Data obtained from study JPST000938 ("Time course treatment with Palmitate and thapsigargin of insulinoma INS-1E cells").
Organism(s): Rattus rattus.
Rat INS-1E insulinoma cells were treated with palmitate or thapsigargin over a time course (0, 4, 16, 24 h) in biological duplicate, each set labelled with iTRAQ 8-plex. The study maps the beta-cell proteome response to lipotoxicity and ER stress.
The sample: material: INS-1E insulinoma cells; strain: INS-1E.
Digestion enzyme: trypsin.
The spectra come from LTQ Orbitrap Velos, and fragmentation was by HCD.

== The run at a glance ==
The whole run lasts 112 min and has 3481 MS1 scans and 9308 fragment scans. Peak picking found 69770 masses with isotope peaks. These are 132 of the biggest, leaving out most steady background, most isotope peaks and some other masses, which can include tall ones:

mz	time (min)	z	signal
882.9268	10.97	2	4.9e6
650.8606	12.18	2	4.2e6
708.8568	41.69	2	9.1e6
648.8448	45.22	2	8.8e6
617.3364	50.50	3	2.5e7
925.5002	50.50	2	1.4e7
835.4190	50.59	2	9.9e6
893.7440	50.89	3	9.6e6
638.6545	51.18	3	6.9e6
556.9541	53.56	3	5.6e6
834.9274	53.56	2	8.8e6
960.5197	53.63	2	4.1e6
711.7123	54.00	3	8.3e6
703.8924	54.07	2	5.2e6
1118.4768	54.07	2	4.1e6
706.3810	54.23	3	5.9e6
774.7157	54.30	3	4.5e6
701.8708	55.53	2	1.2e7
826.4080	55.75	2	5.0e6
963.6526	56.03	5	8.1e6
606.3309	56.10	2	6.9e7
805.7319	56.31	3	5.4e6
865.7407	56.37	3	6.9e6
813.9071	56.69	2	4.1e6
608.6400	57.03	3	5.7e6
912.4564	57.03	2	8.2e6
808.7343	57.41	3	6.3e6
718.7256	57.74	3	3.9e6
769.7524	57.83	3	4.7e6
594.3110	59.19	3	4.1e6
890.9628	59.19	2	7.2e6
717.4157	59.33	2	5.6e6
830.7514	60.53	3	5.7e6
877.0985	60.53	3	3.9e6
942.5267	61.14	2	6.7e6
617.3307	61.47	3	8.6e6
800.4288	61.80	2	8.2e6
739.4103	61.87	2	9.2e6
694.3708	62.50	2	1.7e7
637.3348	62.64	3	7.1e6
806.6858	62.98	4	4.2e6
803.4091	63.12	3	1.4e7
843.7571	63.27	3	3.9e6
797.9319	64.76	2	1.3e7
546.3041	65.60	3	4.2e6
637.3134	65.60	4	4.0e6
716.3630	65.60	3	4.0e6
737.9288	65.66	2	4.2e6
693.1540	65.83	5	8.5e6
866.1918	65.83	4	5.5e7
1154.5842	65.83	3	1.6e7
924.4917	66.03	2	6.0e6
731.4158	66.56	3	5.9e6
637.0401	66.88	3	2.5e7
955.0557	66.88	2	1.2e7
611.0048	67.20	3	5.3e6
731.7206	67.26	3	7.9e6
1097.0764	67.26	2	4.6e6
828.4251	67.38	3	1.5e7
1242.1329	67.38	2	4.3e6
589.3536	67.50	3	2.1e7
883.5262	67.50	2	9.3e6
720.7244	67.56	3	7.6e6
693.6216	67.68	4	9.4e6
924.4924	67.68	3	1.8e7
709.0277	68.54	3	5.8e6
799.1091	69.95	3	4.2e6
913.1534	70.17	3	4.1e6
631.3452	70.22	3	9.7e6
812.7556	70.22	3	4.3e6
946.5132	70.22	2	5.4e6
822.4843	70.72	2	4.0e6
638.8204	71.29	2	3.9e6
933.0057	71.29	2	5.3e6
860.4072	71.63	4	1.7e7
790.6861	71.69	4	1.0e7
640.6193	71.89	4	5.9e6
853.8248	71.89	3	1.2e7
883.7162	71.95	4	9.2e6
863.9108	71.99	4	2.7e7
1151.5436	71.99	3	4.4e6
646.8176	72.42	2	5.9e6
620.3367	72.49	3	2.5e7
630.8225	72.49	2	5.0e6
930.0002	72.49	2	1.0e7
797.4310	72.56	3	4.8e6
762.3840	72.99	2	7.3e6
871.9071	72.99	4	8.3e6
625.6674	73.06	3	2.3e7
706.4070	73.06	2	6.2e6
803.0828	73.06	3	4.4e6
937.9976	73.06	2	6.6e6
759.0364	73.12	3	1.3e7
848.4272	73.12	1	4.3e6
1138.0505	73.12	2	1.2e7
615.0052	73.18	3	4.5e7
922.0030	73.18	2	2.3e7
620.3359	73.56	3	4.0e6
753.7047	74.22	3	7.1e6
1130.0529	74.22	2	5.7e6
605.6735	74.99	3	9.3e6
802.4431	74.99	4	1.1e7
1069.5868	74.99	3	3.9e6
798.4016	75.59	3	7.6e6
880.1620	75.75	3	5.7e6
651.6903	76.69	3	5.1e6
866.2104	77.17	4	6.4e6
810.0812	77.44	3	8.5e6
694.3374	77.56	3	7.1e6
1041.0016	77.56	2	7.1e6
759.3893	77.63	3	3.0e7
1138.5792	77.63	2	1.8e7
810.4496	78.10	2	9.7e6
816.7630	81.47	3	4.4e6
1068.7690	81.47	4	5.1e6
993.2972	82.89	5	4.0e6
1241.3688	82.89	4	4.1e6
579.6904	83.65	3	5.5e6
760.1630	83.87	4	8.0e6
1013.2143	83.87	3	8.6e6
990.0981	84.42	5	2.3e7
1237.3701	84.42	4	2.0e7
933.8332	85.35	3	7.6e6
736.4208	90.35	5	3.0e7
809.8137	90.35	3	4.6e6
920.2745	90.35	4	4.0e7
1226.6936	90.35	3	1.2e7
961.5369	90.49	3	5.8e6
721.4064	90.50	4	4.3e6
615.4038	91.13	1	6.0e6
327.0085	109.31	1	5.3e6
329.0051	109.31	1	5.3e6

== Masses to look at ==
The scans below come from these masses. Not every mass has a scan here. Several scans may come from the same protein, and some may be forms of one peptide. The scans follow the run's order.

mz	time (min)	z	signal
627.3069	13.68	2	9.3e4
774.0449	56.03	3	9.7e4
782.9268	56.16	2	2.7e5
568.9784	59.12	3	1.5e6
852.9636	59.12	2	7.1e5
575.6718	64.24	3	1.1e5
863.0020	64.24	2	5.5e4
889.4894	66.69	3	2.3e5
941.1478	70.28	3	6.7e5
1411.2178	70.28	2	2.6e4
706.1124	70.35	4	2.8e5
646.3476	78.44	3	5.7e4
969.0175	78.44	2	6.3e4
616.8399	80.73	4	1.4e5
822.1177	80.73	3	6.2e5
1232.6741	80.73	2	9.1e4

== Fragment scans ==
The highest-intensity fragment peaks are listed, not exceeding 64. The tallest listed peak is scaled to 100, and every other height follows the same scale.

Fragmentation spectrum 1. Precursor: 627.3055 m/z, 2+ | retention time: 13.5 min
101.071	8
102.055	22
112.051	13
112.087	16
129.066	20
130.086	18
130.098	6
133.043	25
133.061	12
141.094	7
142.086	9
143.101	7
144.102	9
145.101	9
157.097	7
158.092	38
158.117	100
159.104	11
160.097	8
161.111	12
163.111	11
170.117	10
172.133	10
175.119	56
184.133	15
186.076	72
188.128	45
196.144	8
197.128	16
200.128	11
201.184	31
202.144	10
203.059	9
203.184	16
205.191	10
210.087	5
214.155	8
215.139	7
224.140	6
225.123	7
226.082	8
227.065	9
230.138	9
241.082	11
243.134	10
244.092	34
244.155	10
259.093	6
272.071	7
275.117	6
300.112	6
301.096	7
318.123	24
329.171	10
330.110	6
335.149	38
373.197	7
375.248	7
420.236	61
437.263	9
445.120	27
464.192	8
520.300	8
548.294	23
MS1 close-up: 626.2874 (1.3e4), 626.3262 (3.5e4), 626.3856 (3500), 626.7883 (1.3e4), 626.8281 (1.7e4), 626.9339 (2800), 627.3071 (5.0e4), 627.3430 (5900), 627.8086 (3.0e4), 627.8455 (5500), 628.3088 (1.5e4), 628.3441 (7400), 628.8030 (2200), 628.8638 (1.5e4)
Fragment ions:
  175.12 y1
  335.15 y2
  464.19 y3
  420.24 b1
  548.29 b2
  158.09 y1-NH3
  318.12 y2-NH3
  520.30 a2
  101.07 imm. Q
  102.06 imm. E
  112.09 imm. R-NH3
  133.04 imm. C(cam)
Best match: (itraq8)-DQLEEC(cam)R [0.99]
Protein: Exocyst complex component 5 (Exoc5, P97878, Rattus norvegicus)

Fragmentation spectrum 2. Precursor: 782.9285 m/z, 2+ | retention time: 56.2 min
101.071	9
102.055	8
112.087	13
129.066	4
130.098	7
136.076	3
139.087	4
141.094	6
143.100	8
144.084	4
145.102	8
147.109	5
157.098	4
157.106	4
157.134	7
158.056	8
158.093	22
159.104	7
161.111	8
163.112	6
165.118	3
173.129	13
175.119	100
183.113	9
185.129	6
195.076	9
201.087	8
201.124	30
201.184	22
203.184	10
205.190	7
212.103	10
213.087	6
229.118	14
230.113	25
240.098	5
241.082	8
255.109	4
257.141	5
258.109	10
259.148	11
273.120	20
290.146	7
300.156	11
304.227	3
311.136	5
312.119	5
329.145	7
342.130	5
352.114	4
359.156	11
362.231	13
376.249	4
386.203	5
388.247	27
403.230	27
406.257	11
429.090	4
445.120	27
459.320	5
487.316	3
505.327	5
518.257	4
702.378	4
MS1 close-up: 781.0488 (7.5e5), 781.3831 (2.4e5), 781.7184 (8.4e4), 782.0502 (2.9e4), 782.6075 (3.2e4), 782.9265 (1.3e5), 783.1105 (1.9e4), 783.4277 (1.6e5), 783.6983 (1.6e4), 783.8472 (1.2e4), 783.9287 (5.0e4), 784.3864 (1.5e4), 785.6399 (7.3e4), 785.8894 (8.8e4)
Fragment ions:
  175.12 y1
  290.15 y2
  403.23 y3
  518.26 y4
  702.38 y6
  406.26 b1
  505.33 b2
  157.11 y1-H2O
  158.09 y1-NH3
  273.12 y2-NH3
  386.20 y3-NH3
  487.32 b2-H2O
  300.16 internal-ALD
  311.14 internal-QEA-H2O
  329.15 internal-QEA
  359.16 internal-TQE
  101.07 imm. Q
  102.06 imm. E
  112.09 imm. R-NH3
Best match: (itraq8)-TVTQEALDLDR [0.99]
Protein: Serine/threonine-protein kinase 11-interacting protein (Stk11ip, A0A8I6AVQ2, Rattus norvegicus)

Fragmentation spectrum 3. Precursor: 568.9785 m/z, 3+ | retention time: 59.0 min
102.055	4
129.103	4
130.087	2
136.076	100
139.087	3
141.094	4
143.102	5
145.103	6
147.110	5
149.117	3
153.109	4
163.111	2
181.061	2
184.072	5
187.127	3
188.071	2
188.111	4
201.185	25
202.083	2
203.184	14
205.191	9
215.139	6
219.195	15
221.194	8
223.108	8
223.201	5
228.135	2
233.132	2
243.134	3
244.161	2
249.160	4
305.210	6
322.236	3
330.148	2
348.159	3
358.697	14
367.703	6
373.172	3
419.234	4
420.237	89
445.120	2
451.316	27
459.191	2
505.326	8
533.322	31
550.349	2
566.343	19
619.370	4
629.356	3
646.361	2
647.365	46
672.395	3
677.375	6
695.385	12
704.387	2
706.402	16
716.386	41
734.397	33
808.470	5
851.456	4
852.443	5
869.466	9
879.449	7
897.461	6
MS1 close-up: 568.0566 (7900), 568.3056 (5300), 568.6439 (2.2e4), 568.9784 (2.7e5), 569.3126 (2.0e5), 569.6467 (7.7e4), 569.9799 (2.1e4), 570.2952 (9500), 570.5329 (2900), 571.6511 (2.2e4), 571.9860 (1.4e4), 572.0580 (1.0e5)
Fragment ions:
  451.32 y1
  566.34 y2
  695.39 y3
  808.47 y4
  420.24 b1
  533.32 b2
  647.37 b3
  734.40 b4
  897.46 b5
  677.38 y3-H2O
  629.36 b3-H2O
  716.39 b4-H2O
  879.45 b5-H2O
  505.33 a2
  619.37 a3
  706.40 a4
  869.47 a5
  184.07 internal-NS-H2O
  202.08 internal-NS
  215.14 internal-LE-CO
  228.14 internal-LN
  243.13 internal-LE
  102.06 imm. E
  136.08 imm. Y
  305.21 whole tag
Best match: (itraq8)-DLNSYLEDK(itraq8) [0.99]
Protein: Eukaryotic translation elongation factor 1 epsilon 1 (Eef1e1, A0A8I6A4G8, Rattus norvegicus)

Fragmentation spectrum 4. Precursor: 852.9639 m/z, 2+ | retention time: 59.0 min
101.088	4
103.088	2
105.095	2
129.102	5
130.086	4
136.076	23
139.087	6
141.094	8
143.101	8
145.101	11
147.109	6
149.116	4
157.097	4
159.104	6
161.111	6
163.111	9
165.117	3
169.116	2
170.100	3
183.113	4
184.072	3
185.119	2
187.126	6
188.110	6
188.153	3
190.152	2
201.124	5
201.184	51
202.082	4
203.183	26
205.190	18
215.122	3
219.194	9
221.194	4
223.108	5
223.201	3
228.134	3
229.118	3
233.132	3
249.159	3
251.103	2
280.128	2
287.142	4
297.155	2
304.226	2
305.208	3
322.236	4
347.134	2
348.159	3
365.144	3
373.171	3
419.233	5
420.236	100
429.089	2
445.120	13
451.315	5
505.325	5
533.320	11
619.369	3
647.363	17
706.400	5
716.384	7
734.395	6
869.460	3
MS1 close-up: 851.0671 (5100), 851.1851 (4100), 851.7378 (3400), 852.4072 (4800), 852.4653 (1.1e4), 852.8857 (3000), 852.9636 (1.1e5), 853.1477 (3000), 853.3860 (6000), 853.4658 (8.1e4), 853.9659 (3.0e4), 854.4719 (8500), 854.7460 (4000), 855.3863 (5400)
The same neutral mass as scan 3, at another charge and at about the same time. Shared peaks include that scan's b1, b2, b3, b4 and y1.
Fragment ions:
  451.32 y1
  420.24 b1
  533.32 b2
  647.36 b3
  734.40 b4
  716.38 b4-H2O
  505.33 a2
  619.37 a3
  706.40 a4
  347.13 internal-NSY-H2O
  365.14 internal-NSY
  136.08 imm. Y
  305.21 whole tag
Best match: (itraq8)-DLNSYLEDK(itraq8) [0.99]
Protein: Eukaryotic translation elongation factor 1 epsilon 1 (Eef1e1, A0A8I6A4G8, Rattus norvegicus)

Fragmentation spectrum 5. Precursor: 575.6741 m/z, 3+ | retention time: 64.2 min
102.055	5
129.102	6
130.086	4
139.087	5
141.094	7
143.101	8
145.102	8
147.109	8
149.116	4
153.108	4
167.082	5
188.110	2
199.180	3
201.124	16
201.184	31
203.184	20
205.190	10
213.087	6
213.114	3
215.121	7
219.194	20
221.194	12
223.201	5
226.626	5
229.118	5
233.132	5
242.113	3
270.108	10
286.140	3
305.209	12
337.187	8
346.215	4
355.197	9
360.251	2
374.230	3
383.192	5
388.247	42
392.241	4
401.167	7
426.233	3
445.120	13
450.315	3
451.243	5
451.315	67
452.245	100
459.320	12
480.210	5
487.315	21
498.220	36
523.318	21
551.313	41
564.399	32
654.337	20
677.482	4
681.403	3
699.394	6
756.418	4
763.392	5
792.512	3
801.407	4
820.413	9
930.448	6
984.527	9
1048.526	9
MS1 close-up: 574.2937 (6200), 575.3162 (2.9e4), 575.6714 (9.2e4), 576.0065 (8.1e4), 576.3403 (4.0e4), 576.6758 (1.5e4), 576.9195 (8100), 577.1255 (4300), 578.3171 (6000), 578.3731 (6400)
Fragment ions:
  451.32 y1
  564.40 y2
  677.48 y3
  792.51 y4
  392.24 y8^3
  452.25 b1
  551.31 b2
  763.39 b4
  820.41 b5
  1048.53 b7
  388.25 y4-NH3^2
  487.32 b2-CH4SO
  699.39 b4-CH4SO
  756.42 b5-CH4SO
  984.53 b7-CH4SO
  523.32 a2
  201.12 internal-LD-CO
  213.09 internal-PN(deam)
  229.12 internal-LD
  270.11 internal-PN(deam)G
  286.14 internal-N(deam)GL
  383.19 internal-PN(deam)GL
  401.17 internal-N(deam)GLD
  498.22 internal-PN(deam)GLD
  305.21 whole tag
Best match: (itraq8)-M(ox)VPN(deam)GLDILK(itraq8) [0.95]
Protein: Glycogen debranching enzyme (Agl, A6HVA9, Rattus norvegicus)

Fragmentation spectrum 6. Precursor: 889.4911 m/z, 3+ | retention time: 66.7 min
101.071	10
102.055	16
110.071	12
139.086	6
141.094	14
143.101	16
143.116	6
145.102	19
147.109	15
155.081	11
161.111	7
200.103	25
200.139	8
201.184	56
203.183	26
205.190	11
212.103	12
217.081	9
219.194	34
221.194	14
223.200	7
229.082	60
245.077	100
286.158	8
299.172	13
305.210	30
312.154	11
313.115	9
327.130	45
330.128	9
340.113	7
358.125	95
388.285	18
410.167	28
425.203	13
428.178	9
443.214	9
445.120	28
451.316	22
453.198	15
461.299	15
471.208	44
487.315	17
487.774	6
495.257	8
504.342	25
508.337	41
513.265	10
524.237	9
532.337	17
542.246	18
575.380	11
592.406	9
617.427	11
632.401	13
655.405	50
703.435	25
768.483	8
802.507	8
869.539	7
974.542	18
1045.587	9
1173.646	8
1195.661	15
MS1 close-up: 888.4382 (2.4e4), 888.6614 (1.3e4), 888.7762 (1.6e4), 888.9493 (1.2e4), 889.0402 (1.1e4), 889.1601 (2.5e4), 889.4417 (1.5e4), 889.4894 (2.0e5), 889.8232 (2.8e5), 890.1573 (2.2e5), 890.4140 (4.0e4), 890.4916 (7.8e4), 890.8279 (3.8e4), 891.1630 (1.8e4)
Fragment ions:
  451.32 y1
  508.34 y2
  655.41 y3
  768.48 y4
  869.54 y5
  1195.66 y9
  229.08 b2
  358.13 b3
  471.21 b4
  542.25 b5
  974.54 b6
  487.77 b6^2
  1045.59 b7
  1173.65 b8
  340.11 b3-H2O
  453.20 b4-H2O
  524.24 b5-H2O
  330.13 a3
  443.21 a4
  212.10 internal-PGG
  299.17 internal-AQV
  327.13 internal-PGGD
  428.18 internal-PGGDT
  575.38 internal-AK(itraq8)A
  617.43 internal-IAK(itraq8)
  632.40 internal-K(itraq8)AQ
  703.44 internal-AK(itraq8)AQ
  101.07 imm. Q
  102.06 imm. E
  305.21 whole tag
Best match: (ac)-ADEIAK(itraq8)AQVAQPGGDTIFGK(itraq8) [0.99]
Protein: Adenosine 5'-monophosphoramidase HINT1 (Hint1, P62959, Rattus norvegicus)

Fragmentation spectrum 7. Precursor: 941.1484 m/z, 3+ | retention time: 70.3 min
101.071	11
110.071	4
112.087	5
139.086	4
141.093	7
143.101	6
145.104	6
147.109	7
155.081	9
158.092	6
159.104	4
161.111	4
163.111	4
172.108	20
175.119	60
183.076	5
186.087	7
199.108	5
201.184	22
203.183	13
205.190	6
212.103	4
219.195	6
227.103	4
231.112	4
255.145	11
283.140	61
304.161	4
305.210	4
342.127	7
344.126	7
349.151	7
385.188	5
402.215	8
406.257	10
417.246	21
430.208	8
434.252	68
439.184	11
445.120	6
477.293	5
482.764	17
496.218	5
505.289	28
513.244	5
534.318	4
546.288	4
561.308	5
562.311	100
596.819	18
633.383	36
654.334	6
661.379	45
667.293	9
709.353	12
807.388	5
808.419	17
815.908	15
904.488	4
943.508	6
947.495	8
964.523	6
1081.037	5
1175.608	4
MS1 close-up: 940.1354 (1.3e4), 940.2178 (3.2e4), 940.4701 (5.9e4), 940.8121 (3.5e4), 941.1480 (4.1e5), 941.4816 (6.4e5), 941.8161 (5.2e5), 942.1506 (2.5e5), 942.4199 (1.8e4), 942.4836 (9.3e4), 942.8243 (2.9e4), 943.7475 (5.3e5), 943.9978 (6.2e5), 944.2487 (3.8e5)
Fragment ions:
  175.12 y1
  304.16 y2
  417.25 y3
  546.29 y4
  709.35 y5
  808.42 y6
  964.52 y7
  482.76 y7^2
  596.82 y9^2
  654.33 y10^2
  815.91 y13^2
  1081.04 y18^2
  434.25 b1
  505.29 b2
  562.31 b3
  661.38 b4
  943.51 b7
  158.09 y1-NH3
  947.50 y7-NH3
  1175.61 y9-NH3
  807.39 y13-NH3^2
  406.26 a1
  477.29 a2
  534.32 a3
  633.38 a4
  155.08 internal-PG
  186.09 internal-GQ
  199.11 internal-TP
  227.10 internal-PE
  283.14 internal-PGQ
  342.13 internal-PED
  430.21 internal-PGQF
  439.18 internal-PPED
  667.29 internal-PPEDLD
  101.07 imm. Q
  112.09 imm. R-NH3
  305.21 whole tag
Best match: (itraq8)-EAGVPGQFTPPEDLDRVYELER [0.99]
Protein: 2-(3-amino-3-carboxypropyl)histidine synthase subunit 2 (Dph2, Q568Y2, Rattus norvegicus)

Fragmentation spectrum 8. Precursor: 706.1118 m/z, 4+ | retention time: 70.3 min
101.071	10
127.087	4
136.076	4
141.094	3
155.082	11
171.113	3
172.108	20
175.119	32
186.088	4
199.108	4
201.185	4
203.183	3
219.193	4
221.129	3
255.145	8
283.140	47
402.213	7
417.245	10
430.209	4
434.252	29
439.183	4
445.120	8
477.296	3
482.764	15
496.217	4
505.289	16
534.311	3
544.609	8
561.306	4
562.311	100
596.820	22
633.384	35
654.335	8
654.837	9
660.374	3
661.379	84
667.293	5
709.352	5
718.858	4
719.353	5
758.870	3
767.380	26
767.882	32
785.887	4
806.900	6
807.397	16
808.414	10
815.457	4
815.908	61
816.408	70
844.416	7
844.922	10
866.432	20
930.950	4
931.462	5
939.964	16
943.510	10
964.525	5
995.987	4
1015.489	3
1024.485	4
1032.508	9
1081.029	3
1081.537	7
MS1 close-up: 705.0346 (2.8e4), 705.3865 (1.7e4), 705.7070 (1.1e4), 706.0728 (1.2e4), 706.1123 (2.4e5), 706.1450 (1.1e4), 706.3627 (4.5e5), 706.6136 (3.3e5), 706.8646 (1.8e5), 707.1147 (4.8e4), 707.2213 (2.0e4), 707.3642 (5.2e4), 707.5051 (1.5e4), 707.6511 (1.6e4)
The same neutral mass as scan 7, in a different charge state and at about the same time. The peaks in common include that scan's y5, y6, y7, y7^2, y9^2, y10^2, y13^2 and y18^2.
Fragment ions:
  175.12 y1
  417.25 y3
  709.35 y5
  808.41 y6
  964.53 y7
  482.76 y7^2
  596.82 y9^2
  654.34 y10^2
  718.86 y11^2
  767.38 y12^2
  815.91 y13^2
  866.43 y14^2
  939.96 y15^2
  1032.51 y17^2
  1081.03 y18^2
  434.25 b1
  505.29 b2
  562.31 b3
  661.38 b4
  815.46 b6
  943.51 b7
  758.87 y12-NH3^2
  806.90 y13-H2O^2
  807.40 y13-NH3^2
  930.95 y15-H2O^2
  931.46 y15-NH3^2
  477.30 a2
  534.31 a3
  633.38 a4
  127.09 internal-PG-CO
  155.08 internal-PG
  171.11 internal-TP-CO
  186.09 internal-GQ
  199.11 internal-TP
  283.14 internal-PGQ
  430.21 internal-PGQF
  439.18 internal-PPED
  667.29 internal-PPEDLD
  101.07 imm. Q
  136.08 imm. Y
  654.84 y10^2 M+1
  719.35 y11^2 M+1
  767.88 y12^2 M+1
  816.41 y13^2 M+1
  1081.54 y18^2 M+1
Best match: (itraq8)-EAGVPGQFTPPEDLDRVYELER [0.99]
Protein: 2-(3-amino-3-carboxypropyl)histidine synthase subunit 2 (Dph2, Q568Y2, Rattus norvegicus)

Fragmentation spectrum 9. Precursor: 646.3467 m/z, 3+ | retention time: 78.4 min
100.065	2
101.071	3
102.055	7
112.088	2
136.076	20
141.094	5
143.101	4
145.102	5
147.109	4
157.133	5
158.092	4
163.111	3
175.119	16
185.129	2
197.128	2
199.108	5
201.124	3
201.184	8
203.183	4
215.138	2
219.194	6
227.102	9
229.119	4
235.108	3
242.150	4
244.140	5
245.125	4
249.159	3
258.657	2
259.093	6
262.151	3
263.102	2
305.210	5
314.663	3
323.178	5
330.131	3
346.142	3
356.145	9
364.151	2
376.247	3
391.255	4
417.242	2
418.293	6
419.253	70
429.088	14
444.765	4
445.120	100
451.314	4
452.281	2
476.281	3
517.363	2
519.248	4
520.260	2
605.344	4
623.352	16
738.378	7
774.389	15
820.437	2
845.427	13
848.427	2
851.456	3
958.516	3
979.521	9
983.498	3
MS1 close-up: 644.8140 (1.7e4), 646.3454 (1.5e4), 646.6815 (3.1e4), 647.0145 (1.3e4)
Fragment ions:
  175.12 y1
  262.15 y2
  476.28 y4
  623.35 y5
  738.38 y6
  851.46 y7
  979.52 y9
  419.25 b1
  774.39 b4
  845.43 b5
  958.52 b6
  158.09 y1-NH3
  244.14 y2-H2O
  245.13 y2-NH3
  605.34 y5-H2O
  391.26 a1
  242.15 internal-AIG
  330.13 internal-EEA
  346.14 internal-DFT-H2O
  356.15 internal-PEE
  364.15 internal-DFT
  102.06 imm. E
  112.09 imm. R-NH3
  305.21 whole tag
Best match: (itraq8)-NPEEAIGALDFTLSR [0.99]
Protein: Protein transport protein sec16 (Sec16a, A0A8I5ZTA3, Rattus norvegicus)

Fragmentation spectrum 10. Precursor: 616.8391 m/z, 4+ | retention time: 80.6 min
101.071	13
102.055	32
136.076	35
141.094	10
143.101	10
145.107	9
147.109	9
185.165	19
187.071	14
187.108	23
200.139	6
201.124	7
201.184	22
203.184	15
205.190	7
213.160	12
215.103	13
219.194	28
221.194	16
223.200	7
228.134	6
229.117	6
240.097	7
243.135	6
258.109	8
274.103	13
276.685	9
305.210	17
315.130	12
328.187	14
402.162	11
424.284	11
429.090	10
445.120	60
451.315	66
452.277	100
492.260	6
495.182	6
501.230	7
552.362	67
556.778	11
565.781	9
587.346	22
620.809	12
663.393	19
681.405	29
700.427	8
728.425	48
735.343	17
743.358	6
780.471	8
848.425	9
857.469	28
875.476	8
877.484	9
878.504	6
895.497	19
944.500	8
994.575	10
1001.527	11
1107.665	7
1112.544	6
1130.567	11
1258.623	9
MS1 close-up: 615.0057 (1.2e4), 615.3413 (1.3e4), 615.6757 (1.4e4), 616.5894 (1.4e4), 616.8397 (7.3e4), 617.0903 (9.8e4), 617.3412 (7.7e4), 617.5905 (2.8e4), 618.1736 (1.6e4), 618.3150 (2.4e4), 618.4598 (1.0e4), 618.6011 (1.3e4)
Fragment ions:
  451.32 y1
  552.36 y2
  276.69 y2^2
  681.41 y3
  780.47 y4
  895.50 y5
  994.58 y6
  1107.67 y7
  452.28 b1
  728.43 b3
  857.47 b4
  944.50 b5
  1001.53 b6
  1130.57 b7
  1258.62 b8
  663.39 y3-H2O
  877.48 y5-H2O
  1112.54 b7-H2O
  424.28 a1
  587.35 a2
  700.43 a3
  185.17 internal-VL-CO
  187.07 internal-GE
  187.11 internal-VD-CO
  200.14 internal-QV-CO
  201.12 internal-VE-CO
  213.16 internal-VL
  215.10 internal-VD
  228.13 internal-QV
  229.12 internal-VE
  240.10 internal-EQ-H2O
  243.14 internal-LE
  258.11 internal-EQ
  274.10 internal-ESG
  315.13 internal-GEQ
  328.19 internal-LVD
  402.16 internal-SGEQ
  101.07 imm. Q
  102.06 imm. E
  136.08 imm. Y
  305.21 whole tag
Best match: (itraq8)-FYLESGEQVLVDVETK(itraq8) [0.99]
Protein: Small ribosomal subunit protein mS25 (Mrps25, Q4QR80, Rattus norvegicus)

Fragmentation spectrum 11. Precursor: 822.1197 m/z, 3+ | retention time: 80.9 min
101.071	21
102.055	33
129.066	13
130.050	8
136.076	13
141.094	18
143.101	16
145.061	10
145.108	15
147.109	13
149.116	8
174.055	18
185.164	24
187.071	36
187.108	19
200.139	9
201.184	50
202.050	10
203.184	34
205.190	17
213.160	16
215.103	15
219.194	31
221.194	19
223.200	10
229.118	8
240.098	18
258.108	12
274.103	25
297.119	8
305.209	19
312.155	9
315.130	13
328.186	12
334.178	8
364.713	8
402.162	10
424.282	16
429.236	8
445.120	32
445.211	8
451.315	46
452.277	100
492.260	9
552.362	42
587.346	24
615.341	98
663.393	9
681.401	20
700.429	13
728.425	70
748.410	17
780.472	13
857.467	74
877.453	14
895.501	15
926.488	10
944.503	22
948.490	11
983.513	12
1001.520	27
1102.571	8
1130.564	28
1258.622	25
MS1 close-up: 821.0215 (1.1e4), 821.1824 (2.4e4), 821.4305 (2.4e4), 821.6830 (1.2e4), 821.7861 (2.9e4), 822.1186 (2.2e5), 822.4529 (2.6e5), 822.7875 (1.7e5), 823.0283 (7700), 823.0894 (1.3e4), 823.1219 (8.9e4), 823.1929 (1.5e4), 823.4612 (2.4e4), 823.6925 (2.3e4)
The same neutral mass as scan 10, in a different charge state and at about the same time. The peaks in common include scan 10's b6, b7, b8, y1, y2, y3, y4 and y5.
Fragment ions:
  451.32 y1
  552.36 y2
  681.40 y3
  780.47 y4
  895.50 y5
  452.28 b1
  615.34 b2
  728.43 b3
  857.47 b4
  944.50 b5
  1001.52 b6
  1130.56 b7
  1258.62 b8
  663.39 y3-H2O
  926.49 b5-H2O
  983.51 b6-H2O
  424.28 a1
  587.35 a2
  700.43 a3
  1102.57 a7
  145.06 internal-SG
  185.16 internal-VL-CO
  187.07 internal-GE
  187.11 internal-VD-CO
  213.16 internal-VL
  215.10 internal-VD
  229.12 internal-VE
  240.10 internal-EQ-H2O
  258.11 internal-EQ
  274.10 internal-ESG
  297.12 internal-GEQ-H2O
  315.13 internal-GEQ
  328.19 internal-LVD
  402.16 internal-SGEQ
  101.07 imm. Q
  102.06 imm. E
  136.08 imm. Y
  305.21 whole tag
Best match: (itraq8)-FYLESGEQVLVDVETK(itraq8) [0.99]
Protein: Small ribosomal subunit protein mS25 (Mrps25, Q4QR80, Rattus norvegicus)

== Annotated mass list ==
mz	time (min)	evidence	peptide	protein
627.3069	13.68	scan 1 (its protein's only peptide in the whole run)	(itraq8)-DQLEEC(cam)R	Exoc5 (rests on one peptide)
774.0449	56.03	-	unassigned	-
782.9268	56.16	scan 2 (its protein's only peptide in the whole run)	(itraq8)-TVTQEALDLDR	Stk11ip (rests on one peptide)
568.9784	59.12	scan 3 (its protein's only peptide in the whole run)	(itraq8)-DLNSYLEDK(itraq8)	Eef1e1 (rests on one peptide)
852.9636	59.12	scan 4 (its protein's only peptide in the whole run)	(itraq8)-DLNSYLEDK(itraq8)	Eef1e1 (rests on one peptide)
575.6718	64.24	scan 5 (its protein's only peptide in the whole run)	(itraq8)-M(ox)VPN(deam)GLDILK(itraq8)	Agl (rests on one peptide)
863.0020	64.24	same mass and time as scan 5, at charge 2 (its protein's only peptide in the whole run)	(itraq8)-M(ox)VPN(deam)GLDILK(itraq8)	Agl (rests on one peptide)
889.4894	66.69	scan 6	(ac)-ADEIAK(itraq8)AQVAQPGGDTIFGK(itraq8)	Hint1
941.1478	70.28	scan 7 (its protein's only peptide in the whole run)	(itraq8)-EAGVPGQFTPPEDLDRVYELER	Dph2 (rests on one peptide)
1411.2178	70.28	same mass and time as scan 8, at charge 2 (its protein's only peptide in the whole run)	(itraq8)-EAGVPGQFTPPEDLDRVYELER	Dph2 (rests on one peptide)
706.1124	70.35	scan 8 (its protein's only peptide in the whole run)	(itraq8)-EAGVPGQFTPPEDLDRVYELER	Dph2 (rests on one peptide)
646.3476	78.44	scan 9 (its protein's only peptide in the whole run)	(itraq8)-NPEEAIGALDFTLSR	Sec16a (rests on one peptide)
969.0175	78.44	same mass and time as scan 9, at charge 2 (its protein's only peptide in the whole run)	(itraq8)-NPEEAIGALDFTLSR	Sec16a (rests on one peptide)
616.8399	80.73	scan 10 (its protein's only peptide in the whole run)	(itraq8)-FYLESGEQVLVDVETK(itraq8)	Mrps25 (rests on one peptide)
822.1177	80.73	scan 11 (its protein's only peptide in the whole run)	(itraq8)-FYLESGEQVLVDVETK(itraq8)	Mrps25 (rests on one peptide)
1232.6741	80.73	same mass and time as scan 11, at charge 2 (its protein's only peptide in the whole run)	(itraq8)-FYLESGEQVLVDVETK(itraq8)	Mrps25 (rests on one peptide)